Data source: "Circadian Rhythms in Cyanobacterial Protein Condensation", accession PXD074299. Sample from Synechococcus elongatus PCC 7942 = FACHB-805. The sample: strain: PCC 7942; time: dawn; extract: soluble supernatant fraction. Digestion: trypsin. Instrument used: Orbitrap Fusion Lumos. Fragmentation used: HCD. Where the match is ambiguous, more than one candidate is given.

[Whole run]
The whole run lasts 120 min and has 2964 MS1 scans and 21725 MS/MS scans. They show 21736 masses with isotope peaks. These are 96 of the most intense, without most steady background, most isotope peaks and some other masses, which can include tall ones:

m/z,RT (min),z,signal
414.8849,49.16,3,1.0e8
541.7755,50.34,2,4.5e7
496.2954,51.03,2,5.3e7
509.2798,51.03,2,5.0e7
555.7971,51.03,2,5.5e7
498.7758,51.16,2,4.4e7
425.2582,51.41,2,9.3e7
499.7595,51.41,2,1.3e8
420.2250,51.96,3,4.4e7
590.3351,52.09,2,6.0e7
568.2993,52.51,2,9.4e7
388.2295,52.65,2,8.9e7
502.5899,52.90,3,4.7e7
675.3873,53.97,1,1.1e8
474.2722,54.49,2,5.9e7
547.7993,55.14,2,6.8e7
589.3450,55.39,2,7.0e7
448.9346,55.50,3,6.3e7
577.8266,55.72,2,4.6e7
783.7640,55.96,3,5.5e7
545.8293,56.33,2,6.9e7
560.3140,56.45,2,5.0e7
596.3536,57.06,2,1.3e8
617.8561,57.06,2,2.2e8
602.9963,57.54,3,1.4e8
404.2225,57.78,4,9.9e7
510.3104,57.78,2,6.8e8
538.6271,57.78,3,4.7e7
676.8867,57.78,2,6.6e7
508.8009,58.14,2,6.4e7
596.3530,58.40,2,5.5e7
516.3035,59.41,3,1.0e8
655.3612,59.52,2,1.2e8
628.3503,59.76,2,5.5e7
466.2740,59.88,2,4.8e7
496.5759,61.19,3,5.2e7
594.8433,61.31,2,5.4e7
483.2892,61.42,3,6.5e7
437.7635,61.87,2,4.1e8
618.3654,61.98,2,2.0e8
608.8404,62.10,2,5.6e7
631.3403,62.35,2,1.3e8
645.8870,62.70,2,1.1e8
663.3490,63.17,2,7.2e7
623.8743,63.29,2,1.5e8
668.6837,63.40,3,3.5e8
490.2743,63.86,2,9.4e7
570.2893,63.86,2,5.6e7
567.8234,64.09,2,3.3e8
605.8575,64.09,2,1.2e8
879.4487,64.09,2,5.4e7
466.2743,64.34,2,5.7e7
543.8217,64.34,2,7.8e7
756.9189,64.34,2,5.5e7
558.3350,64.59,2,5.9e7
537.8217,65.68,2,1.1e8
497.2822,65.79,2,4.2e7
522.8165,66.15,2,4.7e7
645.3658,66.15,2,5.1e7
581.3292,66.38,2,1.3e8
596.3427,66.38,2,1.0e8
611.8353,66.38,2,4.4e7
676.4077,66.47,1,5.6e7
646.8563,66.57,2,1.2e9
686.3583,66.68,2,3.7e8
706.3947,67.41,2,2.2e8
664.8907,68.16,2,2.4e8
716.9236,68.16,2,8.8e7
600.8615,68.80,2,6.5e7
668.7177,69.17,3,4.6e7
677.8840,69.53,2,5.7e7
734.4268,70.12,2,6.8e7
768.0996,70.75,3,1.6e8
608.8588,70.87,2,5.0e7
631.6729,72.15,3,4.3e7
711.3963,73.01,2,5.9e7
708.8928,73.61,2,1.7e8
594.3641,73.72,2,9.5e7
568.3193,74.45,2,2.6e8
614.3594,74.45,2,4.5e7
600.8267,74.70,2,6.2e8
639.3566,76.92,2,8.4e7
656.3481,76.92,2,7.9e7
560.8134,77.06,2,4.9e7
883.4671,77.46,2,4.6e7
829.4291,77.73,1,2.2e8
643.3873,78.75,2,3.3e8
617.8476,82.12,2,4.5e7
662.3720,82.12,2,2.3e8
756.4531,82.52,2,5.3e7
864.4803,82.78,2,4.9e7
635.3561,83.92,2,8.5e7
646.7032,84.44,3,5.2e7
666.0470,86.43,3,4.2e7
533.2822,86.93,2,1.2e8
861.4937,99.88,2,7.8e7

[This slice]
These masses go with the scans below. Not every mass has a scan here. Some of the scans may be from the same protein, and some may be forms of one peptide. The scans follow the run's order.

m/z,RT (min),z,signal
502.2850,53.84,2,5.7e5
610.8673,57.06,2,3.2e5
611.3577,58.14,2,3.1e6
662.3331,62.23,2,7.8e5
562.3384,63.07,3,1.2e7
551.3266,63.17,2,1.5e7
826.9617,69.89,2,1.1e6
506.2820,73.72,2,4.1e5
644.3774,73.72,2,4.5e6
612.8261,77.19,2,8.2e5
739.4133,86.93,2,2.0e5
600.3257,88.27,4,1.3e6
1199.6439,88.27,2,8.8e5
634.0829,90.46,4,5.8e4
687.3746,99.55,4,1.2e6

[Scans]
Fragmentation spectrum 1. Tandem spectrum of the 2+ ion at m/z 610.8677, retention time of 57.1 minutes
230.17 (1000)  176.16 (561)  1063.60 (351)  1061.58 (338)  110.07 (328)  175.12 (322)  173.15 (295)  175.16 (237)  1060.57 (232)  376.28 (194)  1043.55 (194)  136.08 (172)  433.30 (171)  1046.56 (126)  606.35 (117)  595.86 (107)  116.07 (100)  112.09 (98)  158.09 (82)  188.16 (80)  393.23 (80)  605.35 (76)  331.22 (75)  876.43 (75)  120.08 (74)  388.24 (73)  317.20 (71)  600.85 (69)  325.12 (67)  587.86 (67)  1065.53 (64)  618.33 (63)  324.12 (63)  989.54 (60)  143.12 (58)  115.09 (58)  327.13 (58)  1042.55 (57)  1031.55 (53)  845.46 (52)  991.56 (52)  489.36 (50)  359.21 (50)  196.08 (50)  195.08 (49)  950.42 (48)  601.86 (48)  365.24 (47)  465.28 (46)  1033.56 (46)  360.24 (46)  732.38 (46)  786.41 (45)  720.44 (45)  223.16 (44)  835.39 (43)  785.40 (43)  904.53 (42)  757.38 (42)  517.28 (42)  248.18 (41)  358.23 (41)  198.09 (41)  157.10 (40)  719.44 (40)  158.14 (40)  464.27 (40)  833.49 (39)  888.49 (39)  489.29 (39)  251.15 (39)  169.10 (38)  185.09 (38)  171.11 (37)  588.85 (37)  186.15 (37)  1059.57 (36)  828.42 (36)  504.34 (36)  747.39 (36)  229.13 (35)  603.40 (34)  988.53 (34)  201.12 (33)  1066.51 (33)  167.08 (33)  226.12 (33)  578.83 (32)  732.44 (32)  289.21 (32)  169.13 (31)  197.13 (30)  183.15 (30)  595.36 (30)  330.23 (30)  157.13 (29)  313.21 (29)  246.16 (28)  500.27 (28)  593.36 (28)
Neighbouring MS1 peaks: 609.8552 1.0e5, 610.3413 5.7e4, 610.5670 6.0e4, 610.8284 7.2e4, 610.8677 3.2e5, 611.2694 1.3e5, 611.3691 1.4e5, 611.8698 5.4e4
Best hit: [+229.1629]-SATENLK[+229.1629]
Conf.: 90%
Alternative assignments: n/a
From: D-fructose 1,6-bisphosphatase class 2/sedoheptulose 1,7-bisphosphatase (Synpcc7942_0505, Q31QY2)
Assigned peaks:
  230.17 intact tag
  376.28 y1
  388.24 b2
  317.20 b1
  618.33 b4
  845.46 b6
  489.36 y2
  601.86 parent-H2O 2+
  360.24 a2
  732.38 b5
  904.53 y6
  833.49 y5
  489.29 b3
  603.40 y3
  732.44 y4
  289.21 a1

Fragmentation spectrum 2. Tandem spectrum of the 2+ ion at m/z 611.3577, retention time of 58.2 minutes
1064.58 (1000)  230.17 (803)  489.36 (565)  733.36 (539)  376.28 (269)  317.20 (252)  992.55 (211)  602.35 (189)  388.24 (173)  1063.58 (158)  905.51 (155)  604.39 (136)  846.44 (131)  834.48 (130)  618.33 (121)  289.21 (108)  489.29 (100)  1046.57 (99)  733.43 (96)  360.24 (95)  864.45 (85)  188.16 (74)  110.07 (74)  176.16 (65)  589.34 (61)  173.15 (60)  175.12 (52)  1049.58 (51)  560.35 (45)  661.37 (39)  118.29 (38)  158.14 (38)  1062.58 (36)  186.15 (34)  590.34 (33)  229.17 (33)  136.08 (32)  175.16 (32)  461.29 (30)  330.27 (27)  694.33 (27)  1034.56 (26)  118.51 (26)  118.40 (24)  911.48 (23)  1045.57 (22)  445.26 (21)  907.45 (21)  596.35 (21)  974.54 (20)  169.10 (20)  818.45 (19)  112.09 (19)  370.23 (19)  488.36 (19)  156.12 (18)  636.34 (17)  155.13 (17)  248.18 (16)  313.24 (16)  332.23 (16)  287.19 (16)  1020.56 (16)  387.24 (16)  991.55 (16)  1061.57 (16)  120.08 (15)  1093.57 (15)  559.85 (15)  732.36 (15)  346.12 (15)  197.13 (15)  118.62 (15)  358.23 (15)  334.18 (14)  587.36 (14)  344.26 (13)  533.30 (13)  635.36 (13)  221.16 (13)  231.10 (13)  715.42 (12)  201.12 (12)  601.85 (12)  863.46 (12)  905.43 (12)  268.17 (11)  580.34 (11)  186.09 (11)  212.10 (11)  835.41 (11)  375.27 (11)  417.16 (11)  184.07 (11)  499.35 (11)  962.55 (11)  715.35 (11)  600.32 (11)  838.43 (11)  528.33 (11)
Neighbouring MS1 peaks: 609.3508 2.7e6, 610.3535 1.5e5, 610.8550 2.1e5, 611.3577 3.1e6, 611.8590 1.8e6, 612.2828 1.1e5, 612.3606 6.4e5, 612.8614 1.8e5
Relative to scan 1, this peptide measures about 0.98 Da heavier. The peaks in common include scan 1's b1, b2, b3, b4, y1 and y2. Shifted by that mass: that scan's b5 to 733.36, b6 to 846.44, y3 to 604.39, y4 to 733.43, y5 to 834.48.
Best hit: [+229.1629]-SATEN[+0.9840]LK[+229.1629]
Conf.: 99%
Alternative assignments: n/a
From: D-fructose 1,6-bisphosphatase class 2/sedoheptulose 1,7-bisphosphatase (Synpcc7942_0505, Q31QY2)
Assigned peaks:
  230.17 intact tag
  489.36 y2
  733.36 b5
  376.28 y1
  317.20 b1
  602.35 parent-H2O 2+
  388.24 b2
  905.51 y6
  604.39 y3
  846.44 b6
  834.48 y5
  618.33 b4
  289.21 a1
  489.29 b3
  733.43 y4
  360.24 a2
  590.34 a4
  461.29 a3
  818.45 a6
  370.23 b2-H2O
  346.12 internal TEN[+0.9840]
  587.36 y3-NH3
  231.10 internal TE
  715.42 y4-H2O
  417.16 internal ATEN[+0.9840]
  715.35 b5-H2O
  600.32 b4-H2O

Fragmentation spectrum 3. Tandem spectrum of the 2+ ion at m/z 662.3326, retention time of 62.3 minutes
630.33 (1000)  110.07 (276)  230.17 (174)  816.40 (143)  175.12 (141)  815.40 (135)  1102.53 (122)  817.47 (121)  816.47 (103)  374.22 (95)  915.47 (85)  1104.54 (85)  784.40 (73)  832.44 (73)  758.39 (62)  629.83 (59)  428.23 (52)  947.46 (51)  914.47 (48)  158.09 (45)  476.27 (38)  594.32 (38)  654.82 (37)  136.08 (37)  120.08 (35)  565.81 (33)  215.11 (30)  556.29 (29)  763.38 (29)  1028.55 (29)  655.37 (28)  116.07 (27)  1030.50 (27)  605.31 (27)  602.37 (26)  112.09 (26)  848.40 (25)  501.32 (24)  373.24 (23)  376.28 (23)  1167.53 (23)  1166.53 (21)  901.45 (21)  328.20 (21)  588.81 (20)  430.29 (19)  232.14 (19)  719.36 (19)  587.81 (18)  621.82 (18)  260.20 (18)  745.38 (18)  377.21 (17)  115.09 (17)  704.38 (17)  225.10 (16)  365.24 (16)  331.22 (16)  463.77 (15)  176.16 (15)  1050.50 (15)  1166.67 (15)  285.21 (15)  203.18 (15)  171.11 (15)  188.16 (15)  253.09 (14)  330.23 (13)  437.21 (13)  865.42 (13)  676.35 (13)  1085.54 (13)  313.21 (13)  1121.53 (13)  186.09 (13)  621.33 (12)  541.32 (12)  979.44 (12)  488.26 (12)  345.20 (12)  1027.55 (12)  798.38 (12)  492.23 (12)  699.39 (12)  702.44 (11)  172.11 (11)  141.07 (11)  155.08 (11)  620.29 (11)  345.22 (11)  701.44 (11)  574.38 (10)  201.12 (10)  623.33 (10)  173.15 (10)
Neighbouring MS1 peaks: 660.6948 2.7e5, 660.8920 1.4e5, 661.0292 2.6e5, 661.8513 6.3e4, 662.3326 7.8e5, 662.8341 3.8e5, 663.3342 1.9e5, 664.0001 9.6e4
Best hit: [+229.1629]-M[+15.9949]N[+0.9840]QVEMLGR
Conf.: 99%
Alternative assignments: n/a
From: D-fructose 1,6-bisphosphatase class 2/sedoheptulose 1,7-bisphosphatase (Synpcc7942_0505, Q31QY2)
Assigned peaks:
  630.33 parent-CH4SO 2+
  230.17 intact tag
  175.12 y1
  815.40 y7-NH3
  784.40 b5-CH4SO
  832.44 y7
  428.23 b2-CH4SO
  947.46 y8
  158.09 y1-NH3
  476.27 y4
  215.11 y2-NH3
  556.29 b3-CH4SO
  655.37 b4-CH4SO
  605.31 y5
  112.09 immonium R-NH3
  848.40 b5
  328.20 y3-NH3
  232.14 y2
  719.36 b4
  377.21 b1
  704.38 y6
  1085.54 b8-CH4SO
  979.44 b6
  492.23 b2
  620.29 b3
  345.22 y3

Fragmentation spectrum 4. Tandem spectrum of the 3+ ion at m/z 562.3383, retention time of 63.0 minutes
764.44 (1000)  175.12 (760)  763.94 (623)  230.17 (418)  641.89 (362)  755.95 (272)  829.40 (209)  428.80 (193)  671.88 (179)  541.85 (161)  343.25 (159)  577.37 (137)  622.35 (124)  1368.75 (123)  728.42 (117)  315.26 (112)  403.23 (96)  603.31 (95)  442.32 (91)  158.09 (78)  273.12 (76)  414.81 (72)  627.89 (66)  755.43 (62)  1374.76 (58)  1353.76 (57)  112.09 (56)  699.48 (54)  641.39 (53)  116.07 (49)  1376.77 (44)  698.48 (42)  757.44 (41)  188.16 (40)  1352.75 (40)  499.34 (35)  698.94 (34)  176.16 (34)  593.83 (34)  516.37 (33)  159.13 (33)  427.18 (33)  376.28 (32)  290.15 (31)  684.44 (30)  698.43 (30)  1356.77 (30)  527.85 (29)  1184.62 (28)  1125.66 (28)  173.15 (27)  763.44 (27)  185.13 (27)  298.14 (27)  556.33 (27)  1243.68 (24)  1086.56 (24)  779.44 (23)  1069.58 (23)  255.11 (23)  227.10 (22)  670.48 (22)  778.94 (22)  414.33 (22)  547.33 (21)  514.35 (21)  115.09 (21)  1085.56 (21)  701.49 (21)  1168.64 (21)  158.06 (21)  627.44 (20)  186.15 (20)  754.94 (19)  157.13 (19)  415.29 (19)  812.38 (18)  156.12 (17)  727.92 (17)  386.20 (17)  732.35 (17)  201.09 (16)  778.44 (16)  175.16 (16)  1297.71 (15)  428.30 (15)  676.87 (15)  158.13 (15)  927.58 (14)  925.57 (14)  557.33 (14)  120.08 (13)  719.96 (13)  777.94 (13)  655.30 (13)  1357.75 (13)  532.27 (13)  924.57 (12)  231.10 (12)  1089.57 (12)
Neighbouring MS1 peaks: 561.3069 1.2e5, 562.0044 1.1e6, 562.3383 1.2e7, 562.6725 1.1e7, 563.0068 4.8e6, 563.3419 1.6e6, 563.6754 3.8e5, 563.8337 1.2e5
Best hit: [+229.1629]-LVGK[+229.1629]PEAEIDR
Conf.: 99%
Alternative assignments: n/a
From: Uncharacterized protein (Synpcc7942_2469, Q31KC0)
Assigned peaks:
  175.12 y1
  230.17 intact tag
  641.89 b8 2+
  755.95 b10 2+
  829.40 y7
  428.80 b4 2+
  671.88 y10 2+
  541.85 b6 2+
  343.25 b1
  577.37 b7 2+
  622.35 y9 2+
  315.26 a1
  403.23 y3
  603.31 y5
  442.32 b2
  158.09 y1-NH3
  273.12 y2-NH3
  112.09 immonium R-NH3
  641.39 internal GK[+229.1629]PE
  499.34 b3
  698.94 b9 2+ 13C
  593.83 y8 2+
  427.18 internal PEAE
  290.15 y2
  698.43 b9 2+
  298.14 internal PEA
  556.33 parent-H2O 3+
  1243.68 y9
  227.10 internal PE
  414.33 a2
  514.35 internal VGK[+229.1629]
  415.29 internal GK[+229.1629]
  812.38 y7-NH3
  386.20 y3-NH3
  732.35 y6
  201.09 internal EA
  655.30 internal PEAEID
  532.27 y4

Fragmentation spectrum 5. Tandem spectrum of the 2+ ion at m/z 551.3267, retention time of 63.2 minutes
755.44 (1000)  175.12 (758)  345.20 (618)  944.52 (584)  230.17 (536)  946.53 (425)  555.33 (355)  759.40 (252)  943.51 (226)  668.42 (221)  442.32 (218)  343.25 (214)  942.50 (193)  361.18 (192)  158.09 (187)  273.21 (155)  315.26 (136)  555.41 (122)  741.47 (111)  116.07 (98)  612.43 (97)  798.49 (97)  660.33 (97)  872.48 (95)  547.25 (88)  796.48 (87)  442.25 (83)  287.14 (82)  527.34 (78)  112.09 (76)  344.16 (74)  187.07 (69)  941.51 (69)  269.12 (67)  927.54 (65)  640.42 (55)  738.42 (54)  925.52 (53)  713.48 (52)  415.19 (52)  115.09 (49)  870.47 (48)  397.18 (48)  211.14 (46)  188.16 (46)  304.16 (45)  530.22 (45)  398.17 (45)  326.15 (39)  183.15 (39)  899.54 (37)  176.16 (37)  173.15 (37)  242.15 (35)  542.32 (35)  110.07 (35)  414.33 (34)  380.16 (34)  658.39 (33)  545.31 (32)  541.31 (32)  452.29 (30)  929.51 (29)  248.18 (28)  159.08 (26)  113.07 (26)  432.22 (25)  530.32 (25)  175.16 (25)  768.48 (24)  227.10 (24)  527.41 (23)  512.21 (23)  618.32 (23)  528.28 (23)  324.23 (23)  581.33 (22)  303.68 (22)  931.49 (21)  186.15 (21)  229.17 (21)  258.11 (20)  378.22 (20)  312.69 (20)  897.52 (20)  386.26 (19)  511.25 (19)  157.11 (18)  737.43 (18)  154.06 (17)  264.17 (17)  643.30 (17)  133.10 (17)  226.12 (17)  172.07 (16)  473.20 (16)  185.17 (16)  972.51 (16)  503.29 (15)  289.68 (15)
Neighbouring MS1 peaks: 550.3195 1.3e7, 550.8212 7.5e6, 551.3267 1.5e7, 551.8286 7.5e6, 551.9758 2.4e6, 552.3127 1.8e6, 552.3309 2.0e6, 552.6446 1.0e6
Best hit: [+229.1629]-IVIGEGER
Conf.: 99%
Alternative assignments: n/a
From: D-fructose 1,6-bisphosphatase class 2/sedoheptulose 1,7-bisphosphatase (Synpcc7942_0505, Q31QY2)
Assigned peaks:
  175.12 y1
  230.17 intact tag
  759.40 y7
  442.32 b2
  343.25 b1
  361.18 y3
  158.09 y1-NH3
  315.26 a1
  555.41 b3
  741.47 b5
  612.43 b4
  798.49 b6
  660.33 y6
  547.25 y5
  287.14 y2-NH3
  112.09 immonium R-NH3
  344.16 y3-NH3
  927.54 b7
  713.48 a5
  304.16 y2
  530.22 y5-NH3
  899.54 a7
  542.32 parent-H2O 2+
  414.33 a2
  527.41 a3
  157.11 y1-H2O
  643.30 y6-NH3
  473.20 y4-NH3

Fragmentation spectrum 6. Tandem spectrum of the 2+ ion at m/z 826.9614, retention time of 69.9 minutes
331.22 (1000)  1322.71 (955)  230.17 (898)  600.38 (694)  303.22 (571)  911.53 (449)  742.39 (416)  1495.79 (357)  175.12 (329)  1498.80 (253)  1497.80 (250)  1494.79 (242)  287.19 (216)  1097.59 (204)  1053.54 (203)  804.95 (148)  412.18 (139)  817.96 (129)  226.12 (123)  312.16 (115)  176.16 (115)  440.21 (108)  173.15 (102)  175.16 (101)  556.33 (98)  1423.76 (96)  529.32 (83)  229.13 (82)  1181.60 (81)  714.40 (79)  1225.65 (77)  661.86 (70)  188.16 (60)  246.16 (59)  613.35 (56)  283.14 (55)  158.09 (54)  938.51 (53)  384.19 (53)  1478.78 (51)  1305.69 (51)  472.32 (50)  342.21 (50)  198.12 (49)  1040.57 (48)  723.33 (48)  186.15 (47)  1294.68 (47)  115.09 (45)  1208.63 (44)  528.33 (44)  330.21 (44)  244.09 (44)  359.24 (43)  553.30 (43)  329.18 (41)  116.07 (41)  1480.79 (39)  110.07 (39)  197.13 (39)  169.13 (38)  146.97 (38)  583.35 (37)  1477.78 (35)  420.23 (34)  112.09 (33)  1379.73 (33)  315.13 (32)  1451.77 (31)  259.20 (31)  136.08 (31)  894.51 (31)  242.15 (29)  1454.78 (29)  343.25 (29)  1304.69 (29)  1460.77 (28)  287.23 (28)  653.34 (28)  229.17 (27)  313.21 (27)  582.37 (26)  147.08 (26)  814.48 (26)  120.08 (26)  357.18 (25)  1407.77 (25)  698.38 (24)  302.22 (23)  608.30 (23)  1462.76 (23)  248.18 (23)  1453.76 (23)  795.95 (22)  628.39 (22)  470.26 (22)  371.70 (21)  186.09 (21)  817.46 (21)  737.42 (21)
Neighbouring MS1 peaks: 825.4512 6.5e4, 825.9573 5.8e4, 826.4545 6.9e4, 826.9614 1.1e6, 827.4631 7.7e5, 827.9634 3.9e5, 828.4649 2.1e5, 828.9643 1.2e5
Best hit: [+229.1629]-TPQGEPVDQLLAR
Conf.: 99%
Alternative assignments: n/a
From: AB hydrolase-1 domain-containing protein (Synpcc7942_2532, Q31K57)
Assigned peaks:
  331.22 b1
  1322.71 y12
  230.17 intact tag
  600.38 y5
  303.22 a1
  911.53 y8
  742.39 b5
  175.12 y1
  1097.59 y10
  1053.54 b8
  412.18 internal PQGE
  817.96 parent-H2O 2+
  226.12 internal PQ
  312.16 internal PVD
  440.21 internal PVDQ
  556.33 b3
  229.13 y2-NH3
  1181.60 b9
  714.40 a5
  1225.65 y11
  661.86 y12 2+
  246.16 y2
  613.35 b4
  283.14 internal PQG
  158.09 y1-NH3
  938.51 b7
  1305.69 y12-NH3
  472.32 y4
  342.21 y3-NH3
  198.12 internal PQ-CO
  1040.57 y9
  1294.68 b10
  1208.63 y11-NH3
  528.33 a3
  244.09 internal DQ
  359.24 y3
  553.30 internal PVDQL
  197.13 internal PV
  169.13 internal PV-CO
  583.35 y5-NH3
  112.09 immonium R-NH3
  315.13 internal QGE
  894.51 y8-NH3
  242.15 internal QL
  1304.69 y12-H2O
  653.34 y12-NH3 2+
  814.48 y7
  357.18 internal DQL
  1407.77 b11
  698.38 y6-NH3
  608.30 internal PQGEPV
  470.26 internal DQLL
  186.09 internal QG

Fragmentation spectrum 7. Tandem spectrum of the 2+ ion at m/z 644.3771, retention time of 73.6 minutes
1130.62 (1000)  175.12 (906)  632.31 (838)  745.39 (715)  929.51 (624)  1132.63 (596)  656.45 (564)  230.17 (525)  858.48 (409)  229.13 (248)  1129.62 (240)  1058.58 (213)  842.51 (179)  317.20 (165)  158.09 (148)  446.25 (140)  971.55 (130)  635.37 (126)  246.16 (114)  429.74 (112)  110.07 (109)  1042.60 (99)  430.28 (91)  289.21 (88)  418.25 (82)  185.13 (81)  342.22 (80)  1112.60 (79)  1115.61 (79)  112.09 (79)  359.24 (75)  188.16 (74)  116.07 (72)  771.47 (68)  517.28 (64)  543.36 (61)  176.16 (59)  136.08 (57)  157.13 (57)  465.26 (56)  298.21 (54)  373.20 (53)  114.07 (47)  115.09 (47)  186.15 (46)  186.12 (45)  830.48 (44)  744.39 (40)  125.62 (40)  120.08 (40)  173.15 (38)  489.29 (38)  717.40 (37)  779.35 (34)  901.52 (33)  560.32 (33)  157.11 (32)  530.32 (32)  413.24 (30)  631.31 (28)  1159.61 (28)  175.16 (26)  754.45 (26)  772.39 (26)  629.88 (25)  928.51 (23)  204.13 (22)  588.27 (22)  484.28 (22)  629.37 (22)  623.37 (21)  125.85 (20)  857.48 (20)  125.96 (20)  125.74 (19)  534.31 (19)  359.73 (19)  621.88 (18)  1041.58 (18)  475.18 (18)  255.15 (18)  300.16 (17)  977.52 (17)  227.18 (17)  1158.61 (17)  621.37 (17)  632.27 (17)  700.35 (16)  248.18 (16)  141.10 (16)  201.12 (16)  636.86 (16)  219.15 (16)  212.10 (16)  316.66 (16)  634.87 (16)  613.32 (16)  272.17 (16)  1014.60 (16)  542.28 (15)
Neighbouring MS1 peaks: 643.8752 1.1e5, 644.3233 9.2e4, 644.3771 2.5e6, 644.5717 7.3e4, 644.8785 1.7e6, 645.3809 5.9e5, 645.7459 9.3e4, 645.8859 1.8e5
Best hit: [+229.1629]-SEADLLAIAR
Conf.: 99%
Alternative assignments: n/a
From: FAD-binding PCMH-type domain-containing protein (Synpcc7942_0567, Q31QS0)
Assigned peaks:
  175.12 y1
  632.31 b4
  745.39 b5
  929.51 b7
  656.45 y6
  230.17 intact tag
  858.48 b6
  229.13 y2-NH3
  842.51 y8
  317.20 b1
  158.09 y1-NH3
  446.25 b2
  971.55 y9
  635.37 parent-H2O 2+
  246.16 y2
  1042.60 b8
  430.28 y4
  289.21 a1
  418.25 a2
  185.13 internal LA
  342.22 y3-NH3
  112.09 immonium R-NH3
  359.24 y3
  771.47 y7
  517.28 b3
  543.36 y5
  157.13 internal LA-CO
  298.21 internal LLA
  830.48 a6
  489.29 a3
  717.40 a5
  901.52 a7
  157.11 y1-H2O
  413.24 internal ADLL
  754.45 y7-NH3
  300.16 internal ADL
  227.18 internal LL
  1014.60 a8

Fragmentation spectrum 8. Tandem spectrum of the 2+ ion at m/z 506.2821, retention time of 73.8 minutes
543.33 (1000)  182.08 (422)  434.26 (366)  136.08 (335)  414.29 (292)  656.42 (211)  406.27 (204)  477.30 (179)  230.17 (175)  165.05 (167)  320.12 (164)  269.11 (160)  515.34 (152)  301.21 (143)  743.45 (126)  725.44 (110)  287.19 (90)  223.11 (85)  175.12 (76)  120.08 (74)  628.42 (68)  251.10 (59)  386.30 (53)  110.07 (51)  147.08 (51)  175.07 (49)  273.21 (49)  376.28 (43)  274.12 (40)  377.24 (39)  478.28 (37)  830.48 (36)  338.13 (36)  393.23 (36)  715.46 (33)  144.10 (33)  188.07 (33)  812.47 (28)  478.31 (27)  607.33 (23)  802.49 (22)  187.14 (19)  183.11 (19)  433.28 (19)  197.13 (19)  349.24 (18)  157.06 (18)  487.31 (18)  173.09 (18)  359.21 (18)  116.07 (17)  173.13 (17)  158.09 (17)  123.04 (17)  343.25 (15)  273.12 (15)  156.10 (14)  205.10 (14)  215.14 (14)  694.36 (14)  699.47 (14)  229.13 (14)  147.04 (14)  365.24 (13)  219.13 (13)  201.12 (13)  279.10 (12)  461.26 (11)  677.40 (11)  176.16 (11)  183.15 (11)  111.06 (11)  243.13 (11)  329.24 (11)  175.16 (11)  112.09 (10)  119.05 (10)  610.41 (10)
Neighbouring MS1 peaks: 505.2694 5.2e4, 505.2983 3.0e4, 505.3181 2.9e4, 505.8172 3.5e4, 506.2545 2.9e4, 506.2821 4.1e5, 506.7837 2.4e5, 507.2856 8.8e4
Best hit: [+229.1629]-ALEISSY
Conf.: 99%
Alternative assignments: n/a
From: Enoyl-[acyl-carrier-protein] reductase [NADH] (Synpcc7942_0126, Q31S11)
Assigned peaks:
  543.33 b3
  182.08 y1
  136.08 immonium Y
  414.29 b2
  656.42 b4
  230.17 intact tag
  269.11 y2
  515.34 a3
  301.21 b1
  743.45 b5
  725.44 b5-H2O
  628.42 a4
  251.10 y2-H2O
  386.30 a2
  147.08 internal SS-CO
  175.07 internal SS
  273.21 a1
  830.48 b6
  338.13 y3-H2O
  715.46 a5
  812.47 b6-H2O
  802.49 a6
  183.11 internal IS-H2O
  157.06 internal SS-H2O
  173.13 internal IS-CO
  215.14 internal LE-CO
  201.12 internal IS
  243.13 internal LE

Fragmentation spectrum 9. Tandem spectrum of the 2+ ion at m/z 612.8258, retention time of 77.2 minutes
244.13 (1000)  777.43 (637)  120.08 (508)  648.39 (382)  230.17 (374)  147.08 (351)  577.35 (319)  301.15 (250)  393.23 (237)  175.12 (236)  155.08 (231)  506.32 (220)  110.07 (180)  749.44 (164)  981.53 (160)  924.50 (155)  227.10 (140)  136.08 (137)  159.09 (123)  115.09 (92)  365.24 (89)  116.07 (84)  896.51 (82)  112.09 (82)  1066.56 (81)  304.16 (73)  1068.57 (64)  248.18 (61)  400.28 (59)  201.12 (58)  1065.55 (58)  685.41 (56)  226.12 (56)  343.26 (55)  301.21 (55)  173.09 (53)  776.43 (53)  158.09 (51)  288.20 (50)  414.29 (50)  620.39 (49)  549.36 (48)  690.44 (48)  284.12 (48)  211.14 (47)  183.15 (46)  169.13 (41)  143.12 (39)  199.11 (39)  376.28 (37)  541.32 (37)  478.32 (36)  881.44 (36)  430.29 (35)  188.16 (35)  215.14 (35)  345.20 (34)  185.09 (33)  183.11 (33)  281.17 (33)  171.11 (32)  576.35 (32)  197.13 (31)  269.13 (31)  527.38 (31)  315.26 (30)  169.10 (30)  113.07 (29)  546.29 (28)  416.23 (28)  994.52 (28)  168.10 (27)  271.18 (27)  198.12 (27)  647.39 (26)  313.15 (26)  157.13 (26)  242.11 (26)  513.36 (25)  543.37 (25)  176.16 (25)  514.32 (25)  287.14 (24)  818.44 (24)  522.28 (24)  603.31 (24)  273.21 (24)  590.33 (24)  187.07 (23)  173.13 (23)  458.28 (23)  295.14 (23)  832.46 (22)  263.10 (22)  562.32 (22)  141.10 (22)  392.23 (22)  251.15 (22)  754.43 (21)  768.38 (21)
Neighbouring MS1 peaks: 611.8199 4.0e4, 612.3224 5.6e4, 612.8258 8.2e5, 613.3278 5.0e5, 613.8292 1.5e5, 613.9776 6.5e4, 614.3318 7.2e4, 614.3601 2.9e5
Best hit: [+229.1629]-YLAAEFGPQ
Conf.: 99%
Alternative assignments: n/a
From: Enoyl-[acyl-carrier-protein] reductase [NADH] (Synpcc7942_0126, Q31S11)
Assigned peaks:
  244.13 y2
  777.43 b5
  120.08 immonium F
  648.39 b4
  230.17 intact tag
  147.08 y1
  577.35 b3
  301.15 y3
  393.23 b1
  155.08 internal GP
  506.32 b2
  749.44 a5
  981.53 b7
  924.50 b6
  227.10 y2-NH3
  136.08 immonium Y
  365.24 a1
  896.51 a6
  226.12 y2-H2O
  620.39 a4
  549.36 a3
  284.12 y3-NH3
  478.32 a2

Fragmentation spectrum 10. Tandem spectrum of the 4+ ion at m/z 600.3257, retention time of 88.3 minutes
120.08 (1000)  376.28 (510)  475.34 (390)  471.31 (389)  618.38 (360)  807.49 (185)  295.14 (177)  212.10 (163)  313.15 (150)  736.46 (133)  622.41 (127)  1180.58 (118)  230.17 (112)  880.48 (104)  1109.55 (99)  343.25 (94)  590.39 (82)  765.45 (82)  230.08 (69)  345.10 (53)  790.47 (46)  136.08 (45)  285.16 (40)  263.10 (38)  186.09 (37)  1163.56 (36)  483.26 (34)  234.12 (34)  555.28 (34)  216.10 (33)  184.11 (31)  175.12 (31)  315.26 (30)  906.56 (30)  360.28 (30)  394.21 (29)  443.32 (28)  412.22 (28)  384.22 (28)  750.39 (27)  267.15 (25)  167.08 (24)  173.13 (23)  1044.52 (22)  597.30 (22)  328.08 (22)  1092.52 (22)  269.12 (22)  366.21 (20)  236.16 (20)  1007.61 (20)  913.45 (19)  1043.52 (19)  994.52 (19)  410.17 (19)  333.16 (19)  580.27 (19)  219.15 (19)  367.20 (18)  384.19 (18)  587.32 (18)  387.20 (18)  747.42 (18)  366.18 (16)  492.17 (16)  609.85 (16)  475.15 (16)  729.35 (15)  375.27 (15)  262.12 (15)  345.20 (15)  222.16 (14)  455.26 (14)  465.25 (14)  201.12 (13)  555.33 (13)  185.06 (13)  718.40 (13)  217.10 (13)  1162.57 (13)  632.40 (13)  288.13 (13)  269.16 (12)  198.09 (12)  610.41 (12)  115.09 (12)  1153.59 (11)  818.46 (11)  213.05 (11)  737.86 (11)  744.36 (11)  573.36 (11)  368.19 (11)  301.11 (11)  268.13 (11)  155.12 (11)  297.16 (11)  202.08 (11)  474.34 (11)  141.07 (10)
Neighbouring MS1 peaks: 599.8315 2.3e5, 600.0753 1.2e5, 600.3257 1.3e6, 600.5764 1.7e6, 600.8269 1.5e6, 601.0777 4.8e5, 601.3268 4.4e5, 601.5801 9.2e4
Best hit: [+229.1629]-LQFFDNDAPNTVANFVK[+229.1629]
Conf.: 99%
Alternative assignments: n/a
From: Peptidyl-prolyl cis-trans isomerase (rot, P29820)
Assigned peaks:
  120.08 immonium F
  376.28 y1
  475.34 y2
  471.31 b2
  618.38 b3
  807.49 y5
  295.14 internal FF
  212.10 internal PN
  313.15 internal PNT
  736.46 y4
  622.41 y3
  1180.58 b8
  230.17 intact tag
  880.48 b5
  1109.55 b7
  343.25 b1
  590.39 a3
  765.45 b4
  230.08 internal DN
  345.10 internal DND
  790.47 y5-NH3
  285.16 internal VAN
  263.10 internal FD
  186.09 internal AN
  1163.56 b8-NH3
  483.26 internal PNTVA
  234.12 internal NF-CO
  216.10 internal NT
  184.11 internal PN-CO
  315.26 a1
  906.56 y6
  443.32 a2
  412.22 internal PNTV
  267.15 internal FF-CO
  173.13 internal TV-CO
  597.30 internal PNTVAN
  1092.52 b7-NH3
  1007.61 y7
  994.52 b6
  410.17 internal FFD
  333.16 internal ANF
  384.19 internal APNT
  492.17 internal FDND
  609.85 y9 2+
  262.12 internal NF
  201.12 internal TV
  217.10 internal NT 13C
  1162.57 b8-H2O
  198.09 internal NT-H2O
  301.11 internal NDA
  202.08 internal DN-CO

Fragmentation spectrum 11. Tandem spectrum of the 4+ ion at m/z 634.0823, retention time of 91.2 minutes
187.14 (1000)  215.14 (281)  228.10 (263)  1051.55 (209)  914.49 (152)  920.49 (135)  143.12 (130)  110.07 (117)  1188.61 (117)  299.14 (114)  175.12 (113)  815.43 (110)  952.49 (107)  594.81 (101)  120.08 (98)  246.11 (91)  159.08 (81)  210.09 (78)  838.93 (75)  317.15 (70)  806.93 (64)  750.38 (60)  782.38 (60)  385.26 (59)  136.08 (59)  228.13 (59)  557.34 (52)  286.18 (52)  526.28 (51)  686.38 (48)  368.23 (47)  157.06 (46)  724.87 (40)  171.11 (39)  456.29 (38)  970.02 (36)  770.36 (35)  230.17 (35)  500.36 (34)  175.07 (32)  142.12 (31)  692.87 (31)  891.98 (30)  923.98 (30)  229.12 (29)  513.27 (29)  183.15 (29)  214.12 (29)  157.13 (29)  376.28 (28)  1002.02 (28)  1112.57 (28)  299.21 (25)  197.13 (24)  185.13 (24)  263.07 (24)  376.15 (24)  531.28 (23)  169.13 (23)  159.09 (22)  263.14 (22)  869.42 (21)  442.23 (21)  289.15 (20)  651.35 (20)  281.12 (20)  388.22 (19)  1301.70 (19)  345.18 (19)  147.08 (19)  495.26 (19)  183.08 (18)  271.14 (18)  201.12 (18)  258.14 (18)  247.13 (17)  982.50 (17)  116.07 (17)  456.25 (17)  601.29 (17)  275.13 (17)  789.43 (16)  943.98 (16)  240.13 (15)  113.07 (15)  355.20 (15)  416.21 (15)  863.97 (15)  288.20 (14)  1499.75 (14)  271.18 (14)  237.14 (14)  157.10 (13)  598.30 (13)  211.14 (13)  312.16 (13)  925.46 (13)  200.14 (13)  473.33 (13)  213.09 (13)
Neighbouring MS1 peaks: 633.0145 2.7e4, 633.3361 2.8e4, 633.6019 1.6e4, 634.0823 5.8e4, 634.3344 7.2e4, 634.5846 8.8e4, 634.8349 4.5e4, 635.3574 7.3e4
Best hit: TLASSAVGGILDM[+15.9949]IHHVEETAPLR
Conf.: 99%
Alternative assignments: n/a
From: Enoyl-[acyl-carrier-protein] reductase [NADH] (Synpcc7942_0126, Q31S11)
Assigned peaks:
  187.14 a2
  215.14 b2
  228.10 internal ASS-H2O
  1051.55 y9
  914.49 y8
  920.49 y17-CH4SO 2+
  143.12 internal AV-CO
  110.07 immonium H
  1188.61 y10
  175.12 y1
  815.43 y7
  952.49 y17 2+
  594.81 y10 2+
  246.11 internal ASS
  159.08 internal AS
  838.93 y14 2+
  317.15 internal ASSA
  806.93 y14-CH4SO 2+
  750.38 y13-CH4SO 2+
  782.38 y13 2+
  385.26 y3
  228.13 internal AVG
  557.34 y5
  286.18 b3
  526.28 y9 2+
  686.38 y6
  368.23 y3-NH3
  157.06 internal SS-H2O
  724.87 y12 2+
  171.11 internal AV
  456.29 y4
  970.02 y18-CH4SO 2+
  175.07 internal SS
  692.87 y12-CH4SO 2+
  891.98 y16-CH4SO 2+
  923.98 y16 2+
  229.12 internal LD
  513.27 b6-H2O
  183.15 internal PL-CO
  214.12 internal VGG
  157.13 internal LA-CO
  1002.02 y18 2+
  197.13 b2-H2O
  185.13 internal LA
  263.07 internal DM[+15.9949]
  376.15 internal LDM[+15.9949]
  531.28 b6
  442.23 b5-H2O
  651.35 y11 2+
  1301.70 y11
  345.18 internal SSAV
  147.08 internal SS-CO
  201.12 internal LD-CO
  258.14 internal SAV
  247.13 internal HH-CO
  275.13 internal HH
  240.13 internal SAV-H2O
  355.20 b4-H2O
  288.20 y2
  1499.75 y13-CH4SO
  271.18 y2-NH3
  237.14 internal HV
  157.10 internal VG
  211.14 internal PL

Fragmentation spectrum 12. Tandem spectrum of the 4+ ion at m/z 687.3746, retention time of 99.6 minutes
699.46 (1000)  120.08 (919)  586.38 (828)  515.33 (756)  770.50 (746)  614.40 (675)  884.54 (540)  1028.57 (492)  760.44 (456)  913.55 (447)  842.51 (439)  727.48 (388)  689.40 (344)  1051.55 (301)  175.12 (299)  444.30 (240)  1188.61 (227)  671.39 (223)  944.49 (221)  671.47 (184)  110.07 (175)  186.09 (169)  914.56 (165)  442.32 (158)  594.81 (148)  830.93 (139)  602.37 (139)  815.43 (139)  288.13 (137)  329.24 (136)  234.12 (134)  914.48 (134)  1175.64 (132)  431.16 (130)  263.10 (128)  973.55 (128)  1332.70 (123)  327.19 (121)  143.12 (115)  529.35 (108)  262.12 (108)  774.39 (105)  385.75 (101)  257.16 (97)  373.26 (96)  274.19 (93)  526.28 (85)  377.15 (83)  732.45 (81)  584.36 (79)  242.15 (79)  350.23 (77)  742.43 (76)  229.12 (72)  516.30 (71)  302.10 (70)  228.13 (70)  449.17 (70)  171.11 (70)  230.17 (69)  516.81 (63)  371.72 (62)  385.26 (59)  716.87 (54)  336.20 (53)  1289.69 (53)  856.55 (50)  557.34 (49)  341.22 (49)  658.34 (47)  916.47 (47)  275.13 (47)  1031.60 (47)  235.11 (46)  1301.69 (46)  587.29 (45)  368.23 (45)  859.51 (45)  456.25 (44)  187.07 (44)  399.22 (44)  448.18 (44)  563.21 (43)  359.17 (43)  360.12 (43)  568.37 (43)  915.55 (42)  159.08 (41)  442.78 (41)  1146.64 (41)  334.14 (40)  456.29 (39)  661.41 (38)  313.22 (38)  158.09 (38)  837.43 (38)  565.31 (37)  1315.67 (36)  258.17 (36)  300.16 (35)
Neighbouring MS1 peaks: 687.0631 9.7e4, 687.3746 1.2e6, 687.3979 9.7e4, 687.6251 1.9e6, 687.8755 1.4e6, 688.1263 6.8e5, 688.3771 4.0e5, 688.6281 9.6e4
Relative to scan 11, this peptide measures about 213.17 Da heavier. Recurring here: that scan's y4, y5, y7, y9, y9 2+, y10, y10 2+ and y11.
Best hit: [+229.1629]-TLASSAVGGILDMIHHVEETAPLR
Conf.: 99%
Alternative assignments: n/a
From: Enoyl-[acyl-carrier-protein] reductase [NADH] (Synpcc7942_0126, Q31S11)
Assigned peaks:
  760.44 b6
  689.40 b5
  1051.55 y9
  175.12 y1
  1188.61 y10
  671.39 b5-H2O
  944.49 y17 2+
  110.07 immonium H
  594.81 y10 2+
  830.93 y14 2+
  602.37 b4
  815.43 y7
  973.55 b9
  774.39 y13 2+
  526.28 y9 2+
  732.45 a6
  584.36 b4-H2O
  742.43 b6-H2O
  228.13 internal AVG
  230.17 intact tag
  385.26 y3
  716.87 y12 2+
  557.34 y5
  341.22 internal GGIL
  1301.69 y11
  368.23 y3-NH3
  859.51 b7
  399.22 internal GILD
  456.29 y4
  661.41 a5
  158.09 y1-NH3

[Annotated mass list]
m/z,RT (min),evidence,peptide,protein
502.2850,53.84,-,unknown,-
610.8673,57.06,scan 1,[+229.1629]-SATENLK[+229.1629],Synpcc7942_0505
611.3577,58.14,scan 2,[+229.1629]-SATEN[+0.9840]LK[+229.1629],Synpcc7942_0505
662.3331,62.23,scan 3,[+229.1629]-M[+15.9949]N[+0.9840]QVEMLGR,Synpcc7942_0505
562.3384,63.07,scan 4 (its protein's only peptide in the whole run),[+229.1629]-LVGK[+229.1629]PEAEIDR,Uncharacterized protein (Q31KC0) (rests on one peptide)
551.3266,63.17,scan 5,[+229.1629]-IVIGEGER,Synpcc7942_0505
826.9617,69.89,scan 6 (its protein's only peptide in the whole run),[+229.1629]-TPQGEPVDQLLAR,AB hydrolase-1 domain-containing protein (Q31K57) (rests on one peptide)
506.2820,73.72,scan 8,[+229.1629]-ALEISSY,Enoyl-[acyl-carrier-protein] reductase [NADH] (Q31S11)
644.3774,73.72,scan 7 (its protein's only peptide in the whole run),[+229.1629]-SEADLLAIAR,FAD-binding PCMH-type domain-containing protein (Q31QS0) (rests on one peptide)
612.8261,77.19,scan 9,[+229.1629]-YLAAEFGPQ,Enoyl-[acyl-carrier-protein] reductase [NADH] (Q31S11)
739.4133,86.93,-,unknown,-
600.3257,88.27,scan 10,[+229.1629]-LQFFDNDAPNTVANFVK[+229.1629],rot
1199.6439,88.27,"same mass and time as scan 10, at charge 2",[+229.1629]-LQFFDNDAPNTVANFVK[+229.1629],rot
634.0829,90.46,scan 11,TLASSAVGGILDM[+15.9949]IHHVEETAPLR,Enoyl-[acyl-carrier-protein] reductase [NADH] (Q31S11)
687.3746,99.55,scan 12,[+229.1629]-TLASSAVGGILDMIHHVEETAPLR,Enoyl-[acyl-carrier-protein] reductase [NADH] (Q31S11)

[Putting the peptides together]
- Scans 1, 2, 3 and 5: 3 peptides of D-fructose 1,6-bisphosphatase class 2/sedoheptulose 1,7-bisphosphatase (Synpcc7942_0505, Q31QY2). These scans cover residues 44-60 and 150-156 of its 345 residues.
- Scans 8, 9, 11 and 12: 3 peptides of Enoyl-[acyl-carrier-protein] reductase [NADH] (Synpcc7942_0126, Q31S11). These scans cover residues 118-124, 174-182 and 196-219 of its 258 residues.